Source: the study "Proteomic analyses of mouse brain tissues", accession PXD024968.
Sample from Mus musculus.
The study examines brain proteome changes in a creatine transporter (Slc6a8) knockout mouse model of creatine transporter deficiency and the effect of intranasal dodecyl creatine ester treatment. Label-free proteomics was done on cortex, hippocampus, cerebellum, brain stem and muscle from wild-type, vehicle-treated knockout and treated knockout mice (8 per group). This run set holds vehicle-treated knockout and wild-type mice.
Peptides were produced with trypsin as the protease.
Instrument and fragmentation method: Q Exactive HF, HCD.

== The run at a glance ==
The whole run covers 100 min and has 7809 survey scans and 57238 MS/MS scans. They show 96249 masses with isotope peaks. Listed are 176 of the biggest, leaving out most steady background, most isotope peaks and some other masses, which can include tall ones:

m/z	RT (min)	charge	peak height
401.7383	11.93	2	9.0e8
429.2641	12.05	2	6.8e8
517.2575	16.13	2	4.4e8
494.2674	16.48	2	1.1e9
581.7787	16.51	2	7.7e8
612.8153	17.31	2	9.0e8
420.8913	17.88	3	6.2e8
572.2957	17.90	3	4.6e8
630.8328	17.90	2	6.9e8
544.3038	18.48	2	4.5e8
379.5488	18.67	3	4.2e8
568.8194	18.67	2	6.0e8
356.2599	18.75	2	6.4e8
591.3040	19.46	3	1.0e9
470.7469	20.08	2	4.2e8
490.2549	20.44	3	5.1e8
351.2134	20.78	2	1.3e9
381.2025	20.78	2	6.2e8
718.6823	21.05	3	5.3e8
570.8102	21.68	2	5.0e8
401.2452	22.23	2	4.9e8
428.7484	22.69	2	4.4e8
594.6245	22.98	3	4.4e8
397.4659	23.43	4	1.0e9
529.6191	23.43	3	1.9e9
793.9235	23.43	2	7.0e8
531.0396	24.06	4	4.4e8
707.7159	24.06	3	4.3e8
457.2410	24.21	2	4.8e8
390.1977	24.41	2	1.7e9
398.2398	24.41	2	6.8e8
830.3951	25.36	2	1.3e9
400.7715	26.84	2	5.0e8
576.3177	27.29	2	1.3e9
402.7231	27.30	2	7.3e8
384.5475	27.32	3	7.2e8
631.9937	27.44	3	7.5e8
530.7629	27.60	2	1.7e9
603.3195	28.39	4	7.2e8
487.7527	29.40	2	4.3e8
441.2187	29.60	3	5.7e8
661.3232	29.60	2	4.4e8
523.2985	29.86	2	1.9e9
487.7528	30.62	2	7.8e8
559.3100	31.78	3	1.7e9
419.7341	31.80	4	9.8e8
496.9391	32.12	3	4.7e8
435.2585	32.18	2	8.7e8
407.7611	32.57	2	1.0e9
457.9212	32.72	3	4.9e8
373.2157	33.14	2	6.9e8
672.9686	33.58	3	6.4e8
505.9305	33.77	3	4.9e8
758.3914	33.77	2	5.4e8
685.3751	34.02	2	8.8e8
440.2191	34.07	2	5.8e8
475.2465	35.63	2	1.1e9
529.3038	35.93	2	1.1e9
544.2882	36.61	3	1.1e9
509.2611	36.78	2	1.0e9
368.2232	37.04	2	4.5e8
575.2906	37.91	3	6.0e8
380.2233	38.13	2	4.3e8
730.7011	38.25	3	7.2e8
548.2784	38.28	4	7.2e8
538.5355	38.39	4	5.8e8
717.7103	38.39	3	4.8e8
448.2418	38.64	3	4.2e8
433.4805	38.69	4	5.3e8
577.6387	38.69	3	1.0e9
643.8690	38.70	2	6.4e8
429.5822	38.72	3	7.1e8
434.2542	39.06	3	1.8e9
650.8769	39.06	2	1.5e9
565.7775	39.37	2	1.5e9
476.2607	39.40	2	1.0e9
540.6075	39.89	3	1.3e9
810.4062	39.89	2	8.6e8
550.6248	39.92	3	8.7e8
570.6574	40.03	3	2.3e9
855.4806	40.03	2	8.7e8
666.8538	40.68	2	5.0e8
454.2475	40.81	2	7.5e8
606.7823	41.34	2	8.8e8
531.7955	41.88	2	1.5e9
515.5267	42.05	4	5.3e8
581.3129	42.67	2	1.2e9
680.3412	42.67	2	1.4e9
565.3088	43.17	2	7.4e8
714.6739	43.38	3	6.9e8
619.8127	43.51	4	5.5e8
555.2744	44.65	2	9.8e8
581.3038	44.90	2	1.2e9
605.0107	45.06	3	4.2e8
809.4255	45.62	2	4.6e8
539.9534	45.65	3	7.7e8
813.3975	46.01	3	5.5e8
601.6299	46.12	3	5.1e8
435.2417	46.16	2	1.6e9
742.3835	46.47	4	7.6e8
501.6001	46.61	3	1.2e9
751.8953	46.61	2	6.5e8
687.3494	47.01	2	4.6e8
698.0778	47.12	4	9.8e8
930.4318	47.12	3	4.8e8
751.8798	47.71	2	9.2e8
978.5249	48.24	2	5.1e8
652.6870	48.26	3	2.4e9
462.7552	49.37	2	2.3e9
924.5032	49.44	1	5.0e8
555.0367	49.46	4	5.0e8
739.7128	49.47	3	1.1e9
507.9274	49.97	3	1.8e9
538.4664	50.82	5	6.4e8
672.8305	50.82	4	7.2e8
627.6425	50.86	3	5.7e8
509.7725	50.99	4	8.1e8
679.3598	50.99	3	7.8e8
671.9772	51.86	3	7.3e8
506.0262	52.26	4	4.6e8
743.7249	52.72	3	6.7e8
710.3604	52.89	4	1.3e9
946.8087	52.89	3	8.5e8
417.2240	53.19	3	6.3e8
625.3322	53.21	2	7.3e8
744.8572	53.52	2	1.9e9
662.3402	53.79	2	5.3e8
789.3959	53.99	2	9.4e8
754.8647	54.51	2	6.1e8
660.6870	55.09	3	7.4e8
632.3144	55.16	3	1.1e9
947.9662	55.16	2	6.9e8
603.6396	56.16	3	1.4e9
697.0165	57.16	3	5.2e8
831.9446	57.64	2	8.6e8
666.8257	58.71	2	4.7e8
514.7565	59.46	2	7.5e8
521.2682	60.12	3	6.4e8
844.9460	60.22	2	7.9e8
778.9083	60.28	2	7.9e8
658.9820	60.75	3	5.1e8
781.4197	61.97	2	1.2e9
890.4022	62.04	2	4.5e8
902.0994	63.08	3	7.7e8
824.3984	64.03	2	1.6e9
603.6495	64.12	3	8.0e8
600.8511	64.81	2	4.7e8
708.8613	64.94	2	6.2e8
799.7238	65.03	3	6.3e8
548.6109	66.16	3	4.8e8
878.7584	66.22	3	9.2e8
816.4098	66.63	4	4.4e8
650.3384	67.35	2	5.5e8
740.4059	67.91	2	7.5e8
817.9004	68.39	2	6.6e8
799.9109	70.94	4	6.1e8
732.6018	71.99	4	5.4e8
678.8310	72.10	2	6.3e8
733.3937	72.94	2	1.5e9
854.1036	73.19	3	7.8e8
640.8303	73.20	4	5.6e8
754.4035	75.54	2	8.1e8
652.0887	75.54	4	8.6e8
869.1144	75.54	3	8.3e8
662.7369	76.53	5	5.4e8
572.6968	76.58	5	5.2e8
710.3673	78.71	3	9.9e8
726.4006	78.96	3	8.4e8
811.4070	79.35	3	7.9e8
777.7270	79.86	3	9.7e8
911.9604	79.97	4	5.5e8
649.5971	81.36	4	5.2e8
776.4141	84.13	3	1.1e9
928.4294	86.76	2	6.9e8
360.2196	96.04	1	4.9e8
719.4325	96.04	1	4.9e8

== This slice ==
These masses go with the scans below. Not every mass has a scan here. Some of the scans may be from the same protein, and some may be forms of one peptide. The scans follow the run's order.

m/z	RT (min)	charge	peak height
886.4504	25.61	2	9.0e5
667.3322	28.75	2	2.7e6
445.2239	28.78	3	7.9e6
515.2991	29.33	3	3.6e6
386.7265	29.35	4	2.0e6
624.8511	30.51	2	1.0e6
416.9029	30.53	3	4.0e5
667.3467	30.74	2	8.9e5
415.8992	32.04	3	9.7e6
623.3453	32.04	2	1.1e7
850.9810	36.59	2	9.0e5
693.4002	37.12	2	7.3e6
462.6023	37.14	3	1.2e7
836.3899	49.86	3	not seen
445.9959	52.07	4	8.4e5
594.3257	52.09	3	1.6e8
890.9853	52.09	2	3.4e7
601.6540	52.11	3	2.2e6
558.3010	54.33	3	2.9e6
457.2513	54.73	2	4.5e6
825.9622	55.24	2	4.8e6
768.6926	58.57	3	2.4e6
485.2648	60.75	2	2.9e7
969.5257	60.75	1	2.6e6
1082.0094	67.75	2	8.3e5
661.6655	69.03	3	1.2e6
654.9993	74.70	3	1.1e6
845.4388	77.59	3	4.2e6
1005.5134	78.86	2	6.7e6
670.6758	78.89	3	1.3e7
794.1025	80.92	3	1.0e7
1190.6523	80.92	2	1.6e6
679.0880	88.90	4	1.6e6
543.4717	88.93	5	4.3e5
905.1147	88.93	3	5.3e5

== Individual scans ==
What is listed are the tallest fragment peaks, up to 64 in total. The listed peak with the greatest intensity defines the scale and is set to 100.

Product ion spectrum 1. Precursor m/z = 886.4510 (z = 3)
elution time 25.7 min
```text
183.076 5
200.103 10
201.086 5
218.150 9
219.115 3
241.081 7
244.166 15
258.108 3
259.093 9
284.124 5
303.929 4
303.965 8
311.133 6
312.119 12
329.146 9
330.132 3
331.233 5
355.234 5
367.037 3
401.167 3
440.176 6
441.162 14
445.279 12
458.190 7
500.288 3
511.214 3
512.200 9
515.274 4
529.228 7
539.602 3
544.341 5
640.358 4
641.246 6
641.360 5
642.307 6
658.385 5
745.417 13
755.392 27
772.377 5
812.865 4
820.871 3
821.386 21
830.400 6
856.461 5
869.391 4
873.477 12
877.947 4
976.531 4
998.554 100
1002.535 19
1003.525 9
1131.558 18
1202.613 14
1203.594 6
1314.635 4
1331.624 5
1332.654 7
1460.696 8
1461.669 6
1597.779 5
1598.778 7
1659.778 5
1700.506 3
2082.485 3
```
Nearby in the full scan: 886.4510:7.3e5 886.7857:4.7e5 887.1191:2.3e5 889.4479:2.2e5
Putative peptide: unidentified

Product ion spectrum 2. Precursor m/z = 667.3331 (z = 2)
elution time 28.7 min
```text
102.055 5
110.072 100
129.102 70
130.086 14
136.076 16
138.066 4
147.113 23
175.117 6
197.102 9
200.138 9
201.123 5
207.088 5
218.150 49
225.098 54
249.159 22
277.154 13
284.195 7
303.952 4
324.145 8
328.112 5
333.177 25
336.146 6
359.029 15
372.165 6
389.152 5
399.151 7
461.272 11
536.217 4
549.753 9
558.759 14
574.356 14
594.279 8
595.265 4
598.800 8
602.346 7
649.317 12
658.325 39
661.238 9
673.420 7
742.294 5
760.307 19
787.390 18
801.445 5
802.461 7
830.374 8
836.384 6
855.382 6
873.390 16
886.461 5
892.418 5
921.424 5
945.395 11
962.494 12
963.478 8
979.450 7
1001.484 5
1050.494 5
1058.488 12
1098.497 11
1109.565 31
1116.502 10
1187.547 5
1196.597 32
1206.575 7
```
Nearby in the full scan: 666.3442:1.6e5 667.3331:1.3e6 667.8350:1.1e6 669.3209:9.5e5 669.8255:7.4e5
Putative peptide: HSFC(cam)EVLKDAK, very strong, 99%
Protein: NADH-ubiquinone oxidoreductase 75 kDa subunit, mitochondrial (Ndufs1, Q91VD9)
Labelled peaks: 102.055 imm E, 110.072 imm H, 129.102 y1-H2O, 130.086 y1-NH3, 147.113 y1, 197.102 a2, 200.138 y2-H2O, 201.123 y2-NH3, 207.088 b2-H2O, 218.150 y2, 225.098 b2, 333.177 y3, 372.165 b3, 461.272 y4, 536.217 internal FC(cam)EV, 549.753 b9-H2O^2, 558.759 b9^2, 574.356 y5, 594.279 b10^2, 598.800 y10^2, 658.325 parent-H2O^2, 661.238 b5, 673.420 y6, 742.294 b6-H2O, 760.307 b6, 802.461 y7, 855.382 b7-H2O, 873.390 b7, 962.494 y8, 1001.484 b8, 1098.497 b9-H2O, 1109.565 y9, 1116.502 b9, 1187.547 b10, 1196.597 y10

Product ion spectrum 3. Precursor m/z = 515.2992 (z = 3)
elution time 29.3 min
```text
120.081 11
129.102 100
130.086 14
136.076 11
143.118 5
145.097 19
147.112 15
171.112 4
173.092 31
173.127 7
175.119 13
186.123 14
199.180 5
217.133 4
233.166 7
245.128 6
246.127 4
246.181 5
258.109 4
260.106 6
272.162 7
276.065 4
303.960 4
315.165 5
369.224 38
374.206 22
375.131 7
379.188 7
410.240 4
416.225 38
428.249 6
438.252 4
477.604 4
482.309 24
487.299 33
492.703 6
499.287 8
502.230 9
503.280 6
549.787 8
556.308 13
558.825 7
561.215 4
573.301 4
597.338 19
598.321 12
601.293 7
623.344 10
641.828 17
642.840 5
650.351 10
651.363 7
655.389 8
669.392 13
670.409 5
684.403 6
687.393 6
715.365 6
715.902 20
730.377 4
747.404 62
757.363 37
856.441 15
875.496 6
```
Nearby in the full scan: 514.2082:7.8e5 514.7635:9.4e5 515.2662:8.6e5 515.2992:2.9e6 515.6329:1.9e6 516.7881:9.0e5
Putative peptide: LGKEAGLKPFEQVK, very strong, 99%
Protein: Long-chain-fatty-acid--CoA ligase 1 (Acsl1, P41216)
Labelled peaks: 120.081 imm F, 129.102 y1-H2O, 130.086 y1-NH3, 143.118 a2, 147.112 y1, 171.112 b2, 246.181 y2, 258.109 internal EAG, 315.165 internal GKE, 374.206 y6^2, 410.240 b4-H2O, 428.249 b4, 438.252 y7^2, 477.604 y13^3, 499.287 b5, 502.230 internal PFEQ, 503.280 y4, 556.308 b6, 558.825 y10^2, 601.293 internal PFEQV, 623.344 y11^2, 650.351 y5, 669.392 b7, 687.393 y12^2, 715.902 y13^2, 730.377 y6-NH3, 747.404 y6, 875.496 y7

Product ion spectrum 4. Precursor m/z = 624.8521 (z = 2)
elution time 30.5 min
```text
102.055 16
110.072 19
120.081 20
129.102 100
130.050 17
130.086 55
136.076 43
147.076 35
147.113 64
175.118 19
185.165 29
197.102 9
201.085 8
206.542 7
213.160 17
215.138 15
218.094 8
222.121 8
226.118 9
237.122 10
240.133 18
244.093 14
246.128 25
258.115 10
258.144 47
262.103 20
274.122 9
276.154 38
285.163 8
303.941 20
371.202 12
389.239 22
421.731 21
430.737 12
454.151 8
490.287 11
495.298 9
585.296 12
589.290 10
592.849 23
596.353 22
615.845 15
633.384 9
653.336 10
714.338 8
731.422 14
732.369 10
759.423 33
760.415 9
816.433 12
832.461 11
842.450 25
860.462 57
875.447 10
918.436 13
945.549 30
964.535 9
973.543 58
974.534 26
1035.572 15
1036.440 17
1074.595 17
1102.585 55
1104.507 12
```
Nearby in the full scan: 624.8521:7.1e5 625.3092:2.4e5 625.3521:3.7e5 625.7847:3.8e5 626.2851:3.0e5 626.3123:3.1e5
Putative peptide: GRAPLTYTLEK, very strong, 99%
Protein: Myomesin-3 (Myom3, A2ABU4)
Labelled peaks: 102.055 imm E, 129.102 y1-H2O, 130.086 y1-NH3, 136.076 imm Y, 147.113 y1, 197.102 b2-NH3, 215.138 internal LT, 258.144 y2-H2O, 276.154 y2, 285.163 b3, 371.202 b7-H2O^2, 389.239 y3, 421.731 b8-H2O^2, 430.737 b8^2, 490.287 y4, 495.298 b5, 596.353 b6, 615.845 parent-H2O^2, 731.422 a7, 759.423 b7, 832.461 a8, 842.450 b8-H2O, 860.462 b8, 945.549 a9, 964.535 y8, 973.543 b9, 1035.572 y9, 1074.595 a10, 1102.585 b10

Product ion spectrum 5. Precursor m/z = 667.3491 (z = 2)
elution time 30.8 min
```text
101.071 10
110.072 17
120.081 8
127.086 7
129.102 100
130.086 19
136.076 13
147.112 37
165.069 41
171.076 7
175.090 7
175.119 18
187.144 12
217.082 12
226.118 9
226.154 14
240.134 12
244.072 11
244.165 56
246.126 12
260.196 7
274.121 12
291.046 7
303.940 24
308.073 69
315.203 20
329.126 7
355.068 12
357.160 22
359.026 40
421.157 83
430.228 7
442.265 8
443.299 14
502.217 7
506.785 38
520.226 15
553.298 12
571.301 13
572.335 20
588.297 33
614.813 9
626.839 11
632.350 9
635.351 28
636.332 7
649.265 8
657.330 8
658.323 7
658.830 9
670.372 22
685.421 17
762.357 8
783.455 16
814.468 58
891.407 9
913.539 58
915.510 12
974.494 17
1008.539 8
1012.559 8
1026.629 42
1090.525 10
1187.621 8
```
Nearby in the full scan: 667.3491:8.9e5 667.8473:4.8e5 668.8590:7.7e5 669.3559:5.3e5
Putative peptide: M(ox)C(cam)LVEIEKAPK, very strong, 99%
Protein: NADH-ubiquinone oxidoreductase 75 kDa subunit, mitochondrial (Ndufs1, Q91VD9)
Labelled peaks: 129.102 y1-H2O, 130.086 y1-NH3, 147.112 y1, 226.154 y2-H2O, 244.165 y2, 246.126 internal C(cam)L-CO, 274.121 internal C(cam)L, 308.073 b2, 315.203 y3, 357.160 b3-CH4SO, 421.157 b3, 442.265 internal IEKA, 443.299 y4, 502.217 b4-H2O, 520.226 b4, 572.335 y5, 635.351 parent-CH4SO^2, 649.265 b5, 658.830 parent-NH3^2, 685.421 y6, 762.357 b6, 814.468 y7, 891.407 b7, 913.539 y8, 1026.629 y9, 1090.525 b9

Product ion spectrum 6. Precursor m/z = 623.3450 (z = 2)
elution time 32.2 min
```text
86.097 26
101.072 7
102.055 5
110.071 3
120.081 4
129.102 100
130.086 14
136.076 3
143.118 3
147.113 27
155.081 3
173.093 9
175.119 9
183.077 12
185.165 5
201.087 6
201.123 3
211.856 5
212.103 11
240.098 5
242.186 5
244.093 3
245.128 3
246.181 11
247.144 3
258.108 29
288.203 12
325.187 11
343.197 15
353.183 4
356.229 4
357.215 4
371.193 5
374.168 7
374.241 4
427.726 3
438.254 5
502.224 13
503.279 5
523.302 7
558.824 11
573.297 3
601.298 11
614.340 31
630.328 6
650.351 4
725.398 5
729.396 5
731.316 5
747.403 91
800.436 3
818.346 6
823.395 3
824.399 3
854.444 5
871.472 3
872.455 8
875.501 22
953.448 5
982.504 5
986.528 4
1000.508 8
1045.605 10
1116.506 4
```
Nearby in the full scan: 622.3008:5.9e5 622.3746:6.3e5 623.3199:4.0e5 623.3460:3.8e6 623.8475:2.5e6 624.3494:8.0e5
Compared with scan 3, this peptide measures about 298.20 Da lighter. The peaks in common include scan 3's y1, y2, y4, y5, y6, y7, y7^2 and y10^2. Shifted by that mass: that scan's b5 to 201.087 (b2 here), b6 to 258.108 (b3 here), b7 to 371.193 (b4 here).
Putative peptide: EAGLKPFEQVK, very strong, 99%
Protein: Long-chain-fatty-acid--CoA ligase 1 (Acsl1, P41216)
Labelled peaks: 86.097 imm L/I, 101.072 imm Q, 102.055 a1, 120.081 imm F, 129.102 y1-H2O, 130.086 y1-NH3, 147.113 y1, 173.093 a2, 183.077 b2-H2O, 201.087 b2, 240.098 b3-H2O, 242.186 internal LK, 245.128 internal PF, 246.181 y2, 258.108 b3, 343.197 a4, 353.183 b4-H2O, 356.229 y3-H2O, 357.215 y3-NH3, 371.193 b4, 374.168 internal PFE, 374.241 y3, 427.726 b8-H2O^2, 438.254 y7^2, 503.279 y4, 523.302 y9^2, 558.824 y10^2, 601.298 internal PFEQV, 614.340 parent-H2O^2, 650.351 y5, 725.398 b7-H2O, 729.396 y6-H2O, 747.403 y6, 854.444 b8-H2O, 872.455 b8, 875.501 y7, 982.504 b9-H2O, 1000.508 b9, 1045.605 y9

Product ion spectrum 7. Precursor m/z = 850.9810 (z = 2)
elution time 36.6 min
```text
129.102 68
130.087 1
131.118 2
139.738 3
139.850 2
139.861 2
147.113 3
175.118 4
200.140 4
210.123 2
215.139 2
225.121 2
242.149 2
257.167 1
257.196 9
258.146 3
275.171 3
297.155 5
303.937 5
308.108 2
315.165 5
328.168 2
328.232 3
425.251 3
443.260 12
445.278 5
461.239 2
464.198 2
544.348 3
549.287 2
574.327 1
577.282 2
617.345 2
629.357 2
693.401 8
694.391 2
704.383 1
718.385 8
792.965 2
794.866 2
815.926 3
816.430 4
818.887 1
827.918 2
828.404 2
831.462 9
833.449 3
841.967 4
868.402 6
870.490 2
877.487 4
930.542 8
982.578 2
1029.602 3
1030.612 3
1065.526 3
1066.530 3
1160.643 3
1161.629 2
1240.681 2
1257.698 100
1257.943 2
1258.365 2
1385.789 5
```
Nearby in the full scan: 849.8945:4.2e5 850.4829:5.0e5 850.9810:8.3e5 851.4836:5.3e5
Putative peptide: DAKKPMVVLGSSALQR with an M+1 precursor, very strong, 99%
Protein: NADH-ubiquinone oxidoreductase 75 kDa subunit, mitochondrial (Ndufs1, Q91VD9)
Labelled peaks: 175.118 y1, 200.140 internal AK, 242.149 internal LQ, 257.196 internal KK, 258.146 internal LGS, 297.155 b3-H2O, 315.165 b3, 328.168 internal PMV, 328.232 internal AKK, 425.251 b4-H2O, 443.260 b4, 574.327 y5, 629.357 y12^2, 693.401 y13^2, 718.385 y7, 792.965 y15^2, 831.462 y8, 841.967 parent-NH3^2, 930.542 y9, 982.578 b9, 1029.602 y10, 1030.612 y10+i, 1160.643 y11, 1240.681 y12-NH3, 1257.698 y12, 1385.789 y13

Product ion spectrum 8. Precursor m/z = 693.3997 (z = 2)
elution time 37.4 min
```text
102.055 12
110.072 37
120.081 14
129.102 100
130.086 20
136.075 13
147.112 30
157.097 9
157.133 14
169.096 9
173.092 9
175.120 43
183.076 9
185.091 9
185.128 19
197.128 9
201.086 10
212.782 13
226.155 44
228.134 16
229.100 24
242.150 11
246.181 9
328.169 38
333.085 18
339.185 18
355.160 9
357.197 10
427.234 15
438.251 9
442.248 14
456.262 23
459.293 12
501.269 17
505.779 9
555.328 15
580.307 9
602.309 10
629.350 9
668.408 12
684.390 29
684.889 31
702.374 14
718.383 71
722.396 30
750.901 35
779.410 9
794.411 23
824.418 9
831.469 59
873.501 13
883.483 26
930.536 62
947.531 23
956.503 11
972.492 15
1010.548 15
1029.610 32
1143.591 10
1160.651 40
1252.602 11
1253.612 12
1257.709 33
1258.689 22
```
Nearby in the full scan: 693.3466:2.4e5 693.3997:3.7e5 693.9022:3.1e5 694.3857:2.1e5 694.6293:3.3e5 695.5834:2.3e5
Putative peptide: KPMVVLGSSALQR, very strong, 99%
Protein: NADH-ubiquinone oxidoreductase 75 kDa subunit, mitochondrial (Ndufs1, Q91VD9)
Labelled peaks: 175.120 y1, 226.155 b2, 328.169 internal PMV, 339.185 b3-H2O, 357.197 b3, 438.251 b4-H2O, 456.262 b4, 555.328 b5, 629.350 y12^2, 668.408 b6, 684.390 parent-H2O^2, 684.889 parent-NH3^2, 718.383 y7, 831.469 y8, 930.536 y9, 1029.610 y10, 1160.651 y11, 1257.709 y12

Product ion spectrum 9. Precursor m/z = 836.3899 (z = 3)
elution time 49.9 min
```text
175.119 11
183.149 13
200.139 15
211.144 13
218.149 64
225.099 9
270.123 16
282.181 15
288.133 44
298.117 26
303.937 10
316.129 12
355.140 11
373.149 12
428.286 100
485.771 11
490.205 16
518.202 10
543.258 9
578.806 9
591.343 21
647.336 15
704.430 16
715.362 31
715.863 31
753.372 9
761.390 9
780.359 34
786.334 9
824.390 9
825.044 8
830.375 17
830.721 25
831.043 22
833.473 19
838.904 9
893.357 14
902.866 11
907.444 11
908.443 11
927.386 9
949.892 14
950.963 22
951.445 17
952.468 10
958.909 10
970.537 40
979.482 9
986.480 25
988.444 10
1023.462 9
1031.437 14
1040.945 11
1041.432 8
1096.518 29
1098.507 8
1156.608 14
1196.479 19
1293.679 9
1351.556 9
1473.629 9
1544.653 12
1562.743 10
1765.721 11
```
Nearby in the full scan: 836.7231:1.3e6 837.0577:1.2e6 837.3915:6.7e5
Putative peptide: EWGYASHNGPDHWHELYPIAK, very strong, 99%
Protein: Carbonic anhydrase 3 (Ca3, P16015)
Labelled peaks: 183.149 internal PI-CO, 200.139 y2-H2O, 211.144 internal PI, 218.149 y2, 225.099 internal SH, 282.181 internal PIA, 288.133 a2, 298.117 b2-H2O, 316.129 b2, 355.140 b3-H2O, 373.149 b3, 428.286 y4, 485.771 y8^2, 518.202 b4-H2O, 543.258 internal HELY, 578.806 y9^2, 591.343 y5, 647.336 y10^2, 704.430 y6, 753.372 y12^2, 830.375 parent-H2O^3, 830.721 parent-NH3^3, 833.473 y7, 838.904 y14^2, 893.357 b15-H2O^2, 907.444 y15^2, 927.386 b8-H2O, 949.892 b16-H2O^2, 950.963 y16^2, 958.909 b16^2, 970.537 y8, 986.480 y17^2, 1031.437 b17-H2O^2, 1096.518 y19^2, 1156.608 y9, 1196.479 b11-H2O, 1293.679 y10, 1351.556 b12

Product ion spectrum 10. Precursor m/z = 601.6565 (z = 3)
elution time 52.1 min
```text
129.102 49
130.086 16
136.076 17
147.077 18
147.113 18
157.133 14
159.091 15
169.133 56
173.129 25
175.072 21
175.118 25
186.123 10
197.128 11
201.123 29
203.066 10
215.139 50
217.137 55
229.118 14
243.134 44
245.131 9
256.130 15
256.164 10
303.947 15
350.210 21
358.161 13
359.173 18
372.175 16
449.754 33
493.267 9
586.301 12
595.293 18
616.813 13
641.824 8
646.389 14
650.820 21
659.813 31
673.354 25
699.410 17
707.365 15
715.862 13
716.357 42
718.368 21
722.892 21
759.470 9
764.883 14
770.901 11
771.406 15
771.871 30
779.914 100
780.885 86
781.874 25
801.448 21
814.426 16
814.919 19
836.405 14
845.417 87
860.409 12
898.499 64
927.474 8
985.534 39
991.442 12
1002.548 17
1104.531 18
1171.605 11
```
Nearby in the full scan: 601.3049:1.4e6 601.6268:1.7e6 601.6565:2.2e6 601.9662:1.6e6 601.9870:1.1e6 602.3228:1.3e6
Putative peptide: IMNVIGEPIDERGPIK, carrying a sodium ion in place of a proton (+21.982 Da) at an undetermined site, weak, 40%
Protein: ATP synthase F(1) complex catalytic subunit beta, mitochondrial (Atp5f1b, P56480), if the peptide is right
Labelled peaks: 129.102 y1-H2O, 130.086 y1-NH3, 147.113 y1, 217.137 a2, 245.131 b2, 350.210 y6^2, 358.161 internal IDE, 359.173 b3, 616.813 y11^2, 673.354 y12^2, 699.410 y6, 722.892 y13^2, 770.901 y14-H2O^2, 771.406 y14-NH3^2, 779.914 y14^2, 814.426 y7, 1104.531 b10

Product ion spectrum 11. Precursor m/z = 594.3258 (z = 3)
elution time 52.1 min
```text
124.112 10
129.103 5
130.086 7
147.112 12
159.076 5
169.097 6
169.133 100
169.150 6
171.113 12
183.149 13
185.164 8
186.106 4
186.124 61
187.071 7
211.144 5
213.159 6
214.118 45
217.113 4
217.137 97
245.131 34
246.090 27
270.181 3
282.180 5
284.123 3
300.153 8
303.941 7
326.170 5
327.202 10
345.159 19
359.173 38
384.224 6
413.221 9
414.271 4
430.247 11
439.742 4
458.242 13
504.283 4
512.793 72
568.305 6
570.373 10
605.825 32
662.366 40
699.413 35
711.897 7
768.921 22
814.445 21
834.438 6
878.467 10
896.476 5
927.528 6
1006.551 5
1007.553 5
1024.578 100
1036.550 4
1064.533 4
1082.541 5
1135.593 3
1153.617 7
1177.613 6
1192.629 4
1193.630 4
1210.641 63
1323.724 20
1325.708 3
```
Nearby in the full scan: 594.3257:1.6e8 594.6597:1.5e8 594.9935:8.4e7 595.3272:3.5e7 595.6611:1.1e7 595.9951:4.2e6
Putative peptide: IMNVIGEPIDERGPIK, very strong, 99%
Protein: ATP synthase F(1) complex catalytic subunit beta, mitochondrial (Atp5f1b, P56480)
Labelled peaks: 129.103 y1-H2O, 130.086 y1-NH3, 147.112 y1, 159.076 internal GE-CO, 171.113 internal IG, 183.149 internal PI-CO, 185.164 internal VI-CO, 186.124 internal NV-CO, 187.071 internal GE, 211.144 internal PI, 213.159 internal VI, 214.118 internal NV, 217.137 a2, 245.131 b2, 246.090 internal MN, 270.181 internal VIG, 284.123 internal GEP, 300.153 internal IGE, 326.170 internal PID, 327.202 internal NVI, 345.159 internal MNV, 359.173 b3, 384.224 internal NVIG, 414.271 y4, 430.247 a4, 458.242 b4, 504.283 y9-NH3^2, 512.793 y9^2, 568.305 y10-H2O^2, 570.373 y5, 605.825 y11^2, 662.366 y12^2, 699.413 y6, 711.897 y13^2, 768.921 y14^2, 814.445 y7, 834.438 y15^2, 927.528 y8, 1007.553 y9-NH3, 1024.578 y9, 1064.533 b10-H2O, 1153.617 y10, 1192.629 y11-H2O, 1193.630 y11-H2O+i, 1210.641 y11, 1323.724 y12

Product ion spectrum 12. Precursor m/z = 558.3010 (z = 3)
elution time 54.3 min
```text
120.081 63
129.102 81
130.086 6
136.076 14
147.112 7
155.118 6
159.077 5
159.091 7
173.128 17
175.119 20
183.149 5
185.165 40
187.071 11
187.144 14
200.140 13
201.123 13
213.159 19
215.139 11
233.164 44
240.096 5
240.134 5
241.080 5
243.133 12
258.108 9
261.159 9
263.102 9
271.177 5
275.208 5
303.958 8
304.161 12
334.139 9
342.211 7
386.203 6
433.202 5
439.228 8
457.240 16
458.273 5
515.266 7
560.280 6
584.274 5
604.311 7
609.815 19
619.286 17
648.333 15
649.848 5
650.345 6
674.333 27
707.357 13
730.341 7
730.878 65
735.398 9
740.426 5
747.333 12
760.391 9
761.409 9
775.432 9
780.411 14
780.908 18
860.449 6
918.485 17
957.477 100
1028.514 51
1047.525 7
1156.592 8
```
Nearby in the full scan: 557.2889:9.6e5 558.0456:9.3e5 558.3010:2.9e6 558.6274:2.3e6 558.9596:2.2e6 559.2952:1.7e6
Putative peptide: no reliable match

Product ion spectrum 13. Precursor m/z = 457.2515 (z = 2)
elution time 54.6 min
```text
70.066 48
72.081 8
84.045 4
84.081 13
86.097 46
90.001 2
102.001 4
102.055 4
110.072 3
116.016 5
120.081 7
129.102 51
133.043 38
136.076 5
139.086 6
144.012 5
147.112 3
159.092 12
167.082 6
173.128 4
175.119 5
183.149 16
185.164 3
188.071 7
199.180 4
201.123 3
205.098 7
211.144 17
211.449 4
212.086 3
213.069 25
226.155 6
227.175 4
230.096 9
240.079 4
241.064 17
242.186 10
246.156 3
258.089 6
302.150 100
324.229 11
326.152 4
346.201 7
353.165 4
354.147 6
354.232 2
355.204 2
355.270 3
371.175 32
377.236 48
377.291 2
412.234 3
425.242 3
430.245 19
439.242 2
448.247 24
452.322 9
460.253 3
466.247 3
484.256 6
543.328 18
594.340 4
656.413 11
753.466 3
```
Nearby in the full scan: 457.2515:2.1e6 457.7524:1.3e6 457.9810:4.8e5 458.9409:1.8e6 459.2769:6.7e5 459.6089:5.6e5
Putative peptide: PLC(cam)LSPAR, very strong, 99%
Protein: Ets transcription factor Spi-B (O35905)
Labelled peaks: 70.066 imm P, 86.097 imm L/I, 133.043 imm C(cam), 175.119 y1, 183.149 a2, 211.144 b2, 246.156 y2, 353.165 b3-H2O, 371.175 b3, 412.234 y4-H2O, 430.245 y4, 448.247 parent-H2O^2, 466.247 b4-H2O, 484.256 b4, 543.328 y5

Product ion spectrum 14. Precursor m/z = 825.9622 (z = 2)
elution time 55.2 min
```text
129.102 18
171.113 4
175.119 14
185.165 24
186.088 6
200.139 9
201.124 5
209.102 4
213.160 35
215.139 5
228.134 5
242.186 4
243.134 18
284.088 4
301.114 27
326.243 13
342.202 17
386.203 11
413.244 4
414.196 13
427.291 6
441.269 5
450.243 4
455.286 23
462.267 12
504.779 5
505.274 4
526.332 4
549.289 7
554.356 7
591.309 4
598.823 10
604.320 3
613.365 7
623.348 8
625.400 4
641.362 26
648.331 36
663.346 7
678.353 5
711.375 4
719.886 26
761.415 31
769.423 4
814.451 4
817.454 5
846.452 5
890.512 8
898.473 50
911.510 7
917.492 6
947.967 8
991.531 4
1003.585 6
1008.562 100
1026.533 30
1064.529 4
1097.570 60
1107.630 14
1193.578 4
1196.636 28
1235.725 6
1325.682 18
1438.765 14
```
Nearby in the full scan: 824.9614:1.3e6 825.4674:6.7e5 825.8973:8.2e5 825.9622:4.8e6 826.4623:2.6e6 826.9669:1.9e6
Putative peptide: LVLEVAQHLGESTVR, very strong, 99%
Protein: ATP synthase F(1) complex catalytic subunit beta, mitochondrial (Atp5f1b, P56480)
Labelled peaks: 171.113 internal VA, 175.119 y1, 185.165 a2, 201.124 internal TV, 213.160 b2, 215.139 internal LE-CO, 243.134 internal LE, 326.243 b3, 342.202 internal VLE, 427.291 a4, 441.269 internal VLEV, 450.243 internal AQHL, 455.286 b4, 462.267 y4, 549.289 y10^2, 554.356 b5, 591.309 y5, 598.823 y11^2, 648.331 y6, 663.346 y12^2, 711.375 y13-NH3^2, 719.886 y13^2, 761.415 y7, 769.423 y14^2, 817.454 parent-NH3^2, 890.512 b8, 898.473 y8, 1003.585 b9, 1026.533 y9, 1097.570 y10, 1196.636 y11, 1325.682 y12, 1438.765 y13

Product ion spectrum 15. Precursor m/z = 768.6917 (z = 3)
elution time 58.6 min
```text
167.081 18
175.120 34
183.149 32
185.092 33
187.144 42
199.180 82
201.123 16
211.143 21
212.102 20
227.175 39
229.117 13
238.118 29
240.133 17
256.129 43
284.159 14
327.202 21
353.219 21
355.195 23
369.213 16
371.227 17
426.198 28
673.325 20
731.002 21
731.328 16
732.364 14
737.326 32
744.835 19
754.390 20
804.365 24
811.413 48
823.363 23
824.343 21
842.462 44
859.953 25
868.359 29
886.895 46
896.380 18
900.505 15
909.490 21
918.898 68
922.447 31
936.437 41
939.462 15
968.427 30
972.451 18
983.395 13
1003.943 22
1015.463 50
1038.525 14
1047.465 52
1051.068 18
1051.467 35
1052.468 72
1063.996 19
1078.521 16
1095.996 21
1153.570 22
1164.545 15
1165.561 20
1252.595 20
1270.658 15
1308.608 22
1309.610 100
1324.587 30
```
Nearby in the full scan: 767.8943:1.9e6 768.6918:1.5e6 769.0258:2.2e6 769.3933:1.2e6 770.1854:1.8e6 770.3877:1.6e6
Putative peptide: IPSAVGYQPTLATDMGTM(ox)QER with a sodium ion in place of a proton (+21.982 Da) (unlocalised), weak, 40%
Protein: ATP synthase F(1) complex catalytic subunit beta, mitochondrial (Atp5f1b, P56480), if the peptide is right
Labelled peaks: 175.120 y1, 183.149 a2, 211.143 b2, 238.118 internal PSA-H2O, 256.129 internal PSA, 355.195 internal PSAV, 369.213 b4, 673.325 y6-CH4SO, 731.002 y20^3, 737.326 y6, 744.835 y13^2, 804.365 y7-CH4SO, 868.359 y7, 886.895 y16-CH4SO^2, 918.898 y16^2, 936.437 y17-CH4SO^2, 968.427 y17^2, 1003.943 y18^2, 1015.463 y19-CH4SO^2, 1047.465 y19^2, 1063.996 y20-CH4SO^2, 1095.996 y20^2

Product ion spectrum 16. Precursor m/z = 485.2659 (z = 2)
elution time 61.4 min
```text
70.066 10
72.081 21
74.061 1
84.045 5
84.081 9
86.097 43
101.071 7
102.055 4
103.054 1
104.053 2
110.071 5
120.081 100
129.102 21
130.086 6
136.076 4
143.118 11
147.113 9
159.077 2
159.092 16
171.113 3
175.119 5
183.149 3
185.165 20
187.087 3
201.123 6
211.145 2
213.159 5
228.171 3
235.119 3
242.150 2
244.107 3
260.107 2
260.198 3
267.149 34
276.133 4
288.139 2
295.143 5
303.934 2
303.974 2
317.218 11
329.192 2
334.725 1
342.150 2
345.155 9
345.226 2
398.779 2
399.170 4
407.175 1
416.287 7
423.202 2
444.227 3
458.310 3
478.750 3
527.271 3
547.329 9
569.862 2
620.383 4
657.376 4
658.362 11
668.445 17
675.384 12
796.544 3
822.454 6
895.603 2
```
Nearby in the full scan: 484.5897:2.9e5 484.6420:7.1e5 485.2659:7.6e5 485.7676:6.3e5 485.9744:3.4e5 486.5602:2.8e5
Putative peptide: FFQMVGLK, very strong, 99%
Protein: Parvalbumin alpha (Pvalb, P32848)
Labelled peaks: 72.081 imm V, 84.045 imm Q-NH3, 84.081 imm K-NH3, 86.097 imm L/I, 101.071 imm Q, 104.053 imm M, 120.081 imm F, 129.102 y1-H2O, 130.086 y1-NH3, 143.118 internal GL-CO, 147.113 y1, 171.113 internal GL, 260.107 internal QM, 260.198 y2, 267.149 a2, 276.133 internal FQ, 288.139 internal MVG, 295.143 b2, 317.218 y3, 407.175 internal FQM, 416.287 y4, 423.202 b3, 547.329 y5, 658.362 y6-NH3, 675.384 y6, 822.454 y7
Looks chimeric with: LVTGWVKPIIIGR, charge 3, m/z 484.64; its peaks: 175.119 y1, 213.159 b2, 345.226 y3, 458.310 y4, 668.445 y6, 796.544 y7, 895.603 y8

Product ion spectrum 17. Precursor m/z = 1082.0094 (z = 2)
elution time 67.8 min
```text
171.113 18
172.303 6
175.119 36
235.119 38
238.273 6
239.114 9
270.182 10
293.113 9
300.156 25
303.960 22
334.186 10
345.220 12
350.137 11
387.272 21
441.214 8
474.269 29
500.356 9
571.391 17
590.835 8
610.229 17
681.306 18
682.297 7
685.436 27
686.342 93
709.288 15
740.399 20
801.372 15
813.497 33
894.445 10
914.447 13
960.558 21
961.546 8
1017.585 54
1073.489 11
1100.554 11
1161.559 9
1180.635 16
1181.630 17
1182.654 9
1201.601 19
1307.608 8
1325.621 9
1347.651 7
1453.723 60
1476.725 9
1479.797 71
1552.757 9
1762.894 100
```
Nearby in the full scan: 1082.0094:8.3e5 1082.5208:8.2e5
Putative peptide: EMDPHVPNVTSLC(cam)LQYMK with an M+1 precursor, weak, 50%
Protein: Cullin-associated NEDD8-dissociated protein 2 (Cand2, Q6ZQ73), if the peptide is right
Labelled peaks: 441.214 y3, 610.229 b5, 709.288 b6, 1453.723 y12, 1552.757 y13

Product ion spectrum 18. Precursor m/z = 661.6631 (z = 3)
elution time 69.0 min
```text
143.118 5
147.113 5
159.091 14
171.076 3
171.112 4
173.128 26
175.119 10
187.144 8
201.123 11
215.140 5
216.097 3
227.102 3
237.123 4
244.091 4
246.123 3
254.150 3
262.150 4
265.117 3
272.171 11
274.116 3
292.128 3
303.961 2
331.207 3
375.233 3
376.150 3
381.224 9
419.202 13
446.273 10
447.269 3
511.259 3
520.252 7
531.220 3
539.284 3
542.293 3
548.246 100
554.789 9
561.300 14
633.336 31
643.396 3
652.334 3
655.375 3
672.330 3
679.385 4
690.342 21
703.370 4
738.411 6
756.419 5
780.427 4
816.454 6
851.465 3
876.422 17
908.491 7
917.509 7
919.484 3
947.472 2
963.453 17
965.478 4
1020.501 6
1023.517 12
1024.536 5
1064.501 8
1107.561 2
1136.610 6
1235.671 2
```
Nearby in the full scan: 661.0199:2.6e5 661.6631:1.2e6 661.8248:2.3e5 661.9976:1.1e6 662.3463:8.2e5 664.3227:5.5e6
Putative peptide: NEKGLLTYTSWEDALSR, very strong, 99%
Protein: NADH-ubiquinone oxidoreductase 75 kDa subunit, mitochondrial (Ndufs1, Q91VD9)
Labelled peaks: 159.091 imm W, 175.119 y1, 216.097 a2, 244.091 b2, 262.150 y2, 375.233 y3, 446.273 y4, 542.293 b5, 561.300 y5, 655.375 b6, 672.330 y6-H2O, 690.342 y6, 738.411 b7-H2O, 756.419 b7, 876.422 y7, 919.484 b8, 963.453 y8, 1064.501 y9, 1107.561 b10

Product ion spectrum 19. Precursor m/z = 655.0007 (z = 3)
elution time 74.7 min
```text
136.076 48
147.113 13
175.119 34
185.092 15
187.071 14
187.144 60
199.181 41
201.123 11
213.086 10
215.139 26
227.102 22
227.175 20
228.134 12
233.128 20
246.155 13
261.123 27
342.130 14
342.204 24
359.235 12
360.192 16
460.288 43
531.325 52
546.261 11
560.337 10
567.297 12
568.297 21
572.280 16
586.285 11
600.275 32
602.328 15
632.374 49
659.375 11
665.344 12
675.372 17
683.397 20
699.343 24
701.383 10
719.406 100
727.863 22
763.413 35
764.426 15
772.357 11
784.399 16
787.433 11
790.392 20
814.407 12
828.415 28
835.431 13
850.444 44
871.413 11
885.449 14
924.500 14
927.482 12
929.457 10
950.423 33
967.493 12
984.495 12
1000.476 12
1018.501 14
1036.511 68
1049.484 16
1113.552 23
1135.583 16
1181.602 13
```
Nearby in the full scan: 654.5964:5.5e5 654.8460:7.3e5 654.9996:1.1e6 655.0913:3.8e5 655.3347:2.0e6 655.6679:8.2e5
Putative peptide: LLDPEPYVGEMSTATLAR, very strong, 99%
Protein: Cullin-associated NEDD8-dissociated protein 2 (Cand2, Q6ZQ73)
Labelled peaks: 136.076 imm Y, 175.119 y1, 185.092 internal DP-CO, 187.071 internal GE, 187.144 internal TL-CO, 199.181 a2, 213.086 internal DP, 215.139 internal TL, 227.102 internal PE, 227.175 b2, 233.128 internal PY-CO, 246.155 y2, 261.123 internal PY, 342.130 internal DPE, 342.204 b3, 359.235 y3, 360.192 internal PYV, 460.288 y4, 531.325 y5, 568.297 b5, 586.285 internal PEPYV, 632.374 y6, 665.344 b6, 719.406 y7, 828.415 b7, 850.444 y8, 927.482 b8, 984.495 b9, 1018.501 y10-H2O, 1036.511 y10, 1113.552 b10, 1135.583 y11

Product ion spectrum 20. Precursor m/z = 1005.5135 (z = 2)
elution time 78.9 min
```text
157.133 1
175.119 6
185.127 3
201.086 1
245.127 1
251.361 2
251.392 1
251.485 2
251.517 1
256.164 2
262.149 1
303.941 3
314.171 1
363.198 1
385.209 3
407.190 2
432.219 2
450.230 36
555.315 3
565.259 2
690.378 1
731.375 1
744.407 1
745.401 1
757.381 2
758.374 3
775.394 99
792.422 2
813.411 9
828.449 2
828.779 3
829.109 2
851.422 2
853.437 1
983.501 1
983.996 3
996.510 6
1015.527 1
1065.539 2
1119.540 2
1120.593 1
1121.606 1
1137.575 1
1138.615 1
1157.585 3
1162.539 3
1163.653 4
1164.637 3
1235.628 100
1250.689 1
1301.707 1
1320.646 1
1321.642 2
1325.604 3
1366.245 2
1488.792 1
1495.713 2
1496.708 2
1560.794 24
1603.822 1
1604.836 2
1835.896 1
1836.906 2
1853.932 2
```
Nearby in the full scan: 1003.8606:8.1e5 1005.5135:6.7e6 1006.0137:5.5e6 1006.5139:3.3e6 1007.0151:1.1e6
Putative peptide: AIAELGIYPAVDPLDSTSR plus a sodium ion in place of a proton (+21.982 Da), site not determined, strong, 90%
Protein: ATP synthase F(1) complex catalytic subunit beta, mitochondrial (Atp5f1b, P56480)
Labelled peaks: 157.133 a2, 175.119 y1, 185.127 b2, 245.127 y2-NH3, 256.164 b3, 262.149 y2, 363.198 y3, 407.190 b4, 432.219 y4-H2O, 450.230 y4, 565.259 y5, 690.378 b7, 757.381 y7-H2O, 758.374 y7-NH3, 775.394 y7, 853.437 b8, 996.510 parent-H2O^2, 1120.593 b11, 1121.606 b11+i, 1157.585 y11, 1235.628 b12, 1320.646 y12, 1321.642 y12+i, 1560.794 b15, 1603.822 y15, 1604.836 y15+i, 1835.896 b18, 1836.906 b18+i

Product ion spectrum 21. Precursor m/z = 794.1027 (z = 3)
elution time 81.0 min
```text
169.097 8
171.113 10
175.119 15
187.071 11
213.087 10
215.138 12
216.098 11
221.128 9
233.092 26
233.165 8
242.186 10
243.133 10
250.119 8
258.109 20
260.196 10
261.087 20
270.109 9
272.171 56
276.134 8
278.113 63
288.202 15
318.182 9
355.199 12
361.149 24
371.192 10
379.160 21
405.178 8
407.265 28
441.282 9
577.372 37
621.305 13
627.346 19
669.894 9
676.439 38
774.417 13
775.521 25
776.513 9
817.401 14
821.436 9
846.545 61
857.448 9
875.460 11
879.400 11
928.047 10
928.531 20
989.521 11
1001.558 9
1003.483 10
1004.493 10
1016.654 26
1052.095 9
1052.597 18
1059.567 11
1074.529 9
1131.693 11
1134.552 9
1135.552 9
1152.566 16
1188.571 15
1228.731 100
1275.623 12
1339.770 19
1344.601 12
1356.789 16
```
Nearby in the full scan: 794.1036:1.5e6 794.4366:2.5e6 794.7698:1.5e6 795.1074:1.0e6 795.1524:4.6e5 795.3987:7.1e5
Putative peptide: YNTFGEALKQPDGIAVVGIFLK, very strong, 99%
Protein: Carbonic anhydrase 3 (Ca3, P16015)
Labelled peaks: 171.113 internal GI, 187.071 internal GE, 213.087 internal PD, 216.098 internal NT, 242.186 y2-H2O, 250.119 a2, 258.109 internal GEA, 260.196 y2, 261.087 b2-NH3, 270.109 internal PDG, 278.113 b2, 318.182 internal GIF, 361.149 b3-H2O, 371.192 internal GEAL, 379.160 b3, 405.178 internal FGEA, 407.265 y3, 441.282 internal ALKQ, 577.372 y5, 669.894 y13-H2O^2, 676.439 y6, 846.545 y8, 928.047 y18^2, 1016.654 y10, 1052.095 y20^2, 1052.597 y20^2+i, 1134.552 b10-H2O, 1135.552 b10-NH3, 1152.566 b10, 1228.731 y12, 1339.770 y13-NH3, 1356.789 y13

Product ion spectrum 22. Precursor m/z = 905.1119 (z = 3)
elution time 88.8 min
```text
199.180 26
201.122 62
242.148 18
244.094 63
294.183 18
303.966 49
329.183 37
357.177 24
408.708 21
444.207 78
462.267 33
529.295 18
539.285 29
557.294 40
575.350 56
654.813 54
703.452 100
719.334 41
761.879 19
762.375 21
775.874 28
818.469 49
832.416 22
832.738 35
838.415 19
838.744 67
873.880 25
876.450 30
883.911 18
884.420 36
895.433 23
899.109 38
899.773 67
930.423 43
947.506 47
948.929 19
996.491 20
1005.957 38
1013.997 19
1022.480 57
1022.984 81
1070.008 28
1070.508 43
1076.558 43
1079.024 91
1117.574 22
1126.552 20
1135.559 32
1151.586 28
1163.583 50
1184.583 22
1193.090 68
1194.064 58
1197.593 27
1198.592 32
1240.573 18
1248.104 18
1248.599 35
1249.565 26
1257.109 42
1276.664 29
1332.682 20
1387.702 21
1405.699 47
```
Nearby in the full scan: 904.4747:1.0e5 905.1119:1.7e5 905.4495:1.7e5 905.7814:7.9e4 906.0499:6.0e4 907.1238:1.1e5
Putative peptide: SLQDIIAILGMDELSEEDKLTVSR plus a calcium ion in place of two protons (+37.947 Da), site not determined, strong, 90%
Protein: ATP synthase F(1) complex catalytic subunit beta, mitochondrial (Atp5f1b, P56480)
Labelled peaks: 201.122 b2, 242.148 internal LQ, 244.094 internal QD, 329.183 b3, 357.177 internal LQD, 444.207 b4, 462.267 y4, 529.295 a5, 539.285 b5-H2O, 557.294 b5, 575.350 y5, 703.452 y6, 818.469 y7, 873.880 y15^2, 899.109 parent-H2O^3, 930.423 y16^2, 947.506 y8, 1022.480 y18^2, 1022.984 y18^2+i, 1070.008 b19^2, 1070.508 y19-NH3^2, 1076.558 y9, 1079.024 y19^2, 1126.552 b20^2, 1135.559 y20^2, 1163.583 y10, 1184.583 y21-NH3^2, 1193.090 y21^2, 1248.104 y22-H2O^2, 1248.599 y22-NH3^2, 1257.109 y22^2, 1276.664 y11, 1387.702 y12-H2O, 1405.699 y12

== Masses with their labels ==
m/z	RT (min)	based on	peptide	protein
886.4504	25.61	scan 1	not assigned	-
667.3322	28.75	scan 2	HSFC(cam)EVLKDAK	Ndufs1
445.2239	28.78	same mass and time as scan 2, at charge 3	HSFC(cam)EVLKDAK	Ndufs1
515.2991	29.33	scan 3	LGKEAGLKPFEQVK	Acsl1
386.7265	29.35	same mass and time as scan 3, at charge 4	LGKEAGLKPFEQVK	Acsl1
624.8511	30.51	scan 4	GRAPLTYTLEK	Myom3
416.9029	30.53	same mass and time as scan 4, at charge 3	GRAPLTYTLEK	Myom3
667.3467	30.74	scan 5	M(ox)C(cam)LVEIEKAPK	Ndufs1
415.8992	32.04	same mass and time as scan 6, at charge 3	EAGLKPFEQVK	Acsl1
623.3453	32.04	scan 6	EAGLKPFEQVK	Acsl1
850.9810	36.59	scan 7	DAKKPMVVLGSSALQR with an M+1 precursor	Ndufs1
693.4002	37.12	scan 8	KPMVVLGSSALQR	Ndufs1
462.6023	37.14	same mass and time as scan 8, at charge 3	KPMVVLGSSALQR	Ndufs1
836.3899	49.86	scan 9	EWGYASHNGPDHWHELYPIAK	Ca3
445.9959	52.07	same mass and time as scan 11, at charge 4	IMNVIGEPIDERGPIK	Atp5f1b
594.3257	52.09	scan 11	IMNVIGEPIDERGPIK	Atp5f1b
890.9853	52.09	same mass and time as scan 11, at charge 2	IMNVIGEPIDERGPIK	Atp5f1b
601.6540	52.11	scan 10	IMNVIGEPIDERGPIK with a sodium ion in place of a proton (+21.982 Da) (unlocalised) (only a guess)	Atp5f1b, if the peptide is right
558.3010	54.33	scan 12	not assigned	-
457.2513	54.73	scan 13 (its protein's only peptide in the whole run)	PLC(cam)LSPAR	Ets transcription factor Spi-B (O35905) (rests on one peptide)
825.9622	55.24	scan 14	LVLEVAQHLGESTVR	Atp5f1b
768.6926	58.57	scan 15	IPSAVGYQPTLATDMGTM(ox)QER plus a sodium ion in place of a proton (+21.982 Da), site not determined (only a guess)	Atp5f1b, if the peptide is right
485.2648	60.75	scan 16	FFQMVGLK	Pvalb
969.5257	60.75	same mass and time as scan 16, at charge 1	FFQMVGLK	Pvalb
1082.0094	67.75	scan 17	EMDPHVPNVTSLC(cam)LQYMK with an M+1 precursor (uncertain)	Cand2, if the peptide is right
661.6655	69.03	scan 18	NEKGLLTYTSWEDALSR	Ndufs1
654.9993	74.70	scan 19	LLDPEPYVGEMSTATLAR	Cand2
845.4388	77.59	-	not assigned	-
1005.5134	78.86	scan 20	AIAELGIYPAVDPLDSTSR with a sodium ion in place of a proton (+21.982 Da); the site is not settled	Atp5f1b
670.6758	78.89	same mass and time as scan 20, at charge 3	AIAELGIYPAVDPLDSTSR with a sodium ion in place of a proton (+21.982 Da); the site is not settled	Atp5f1b
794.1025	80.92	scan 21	YNTFGEALKQPDGIAVVGIFLK	Ca3
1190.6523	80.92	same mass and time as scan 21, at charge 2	YNTFGEALKQPDGIAVVGIFLK	Ca3
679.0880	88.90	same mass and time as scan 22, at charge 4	SLQDIIAILGMDELSEEDKLTVSR with a calcium ion in place of two protons (+37.947 Da) (unlocalised)	Atp5f1b
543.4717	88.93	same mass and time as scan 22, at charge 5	SLQDIIAILGMDELSEEDKLTVSR and a calcium ion in place of two protons (+37.947 Da), position not fixed by the fragments	Atp5f1b
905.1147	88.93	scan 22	SLQDIIAILGMDELSEEDKLTVSR with a calcium ion in place of two protons (+37.947 Da); the site is not settled	Atp5f1b

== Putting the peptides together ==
- Scans 2, 5, 7, 8 and 18: 5 peptides of NADH-ubiquinone oxidoreductase 75 kDa subunit, mitochondrial (Ndufs1, Q91VD9). These scans cover residues 77-87, 309-325 and 460-483 of its 727 residues.
- Scans 3 and 6: 2 peptides of Long-chain-fatty-acid--CoA ligase 1 (Acsl1, P41216). These scans cover residues 642-655 of its 699 residues.
- Scans 9 and 21: 2 peptides of Carbonic anhydrase 3 (Ca3, P16015). These scans cover residues 4-24 and 127-148 of its 260 residues.
- Scans 11, 14, 20 and 22: 4 peptides of ATP synthase F(1) complex catalytic subunit beta, mitochondrial (Atp5f1b, P56480). These scans cover residues 95-109, 144-159, 388-406 and 433-456 of its 529 residues. Scans 10 and 15 may belong here too.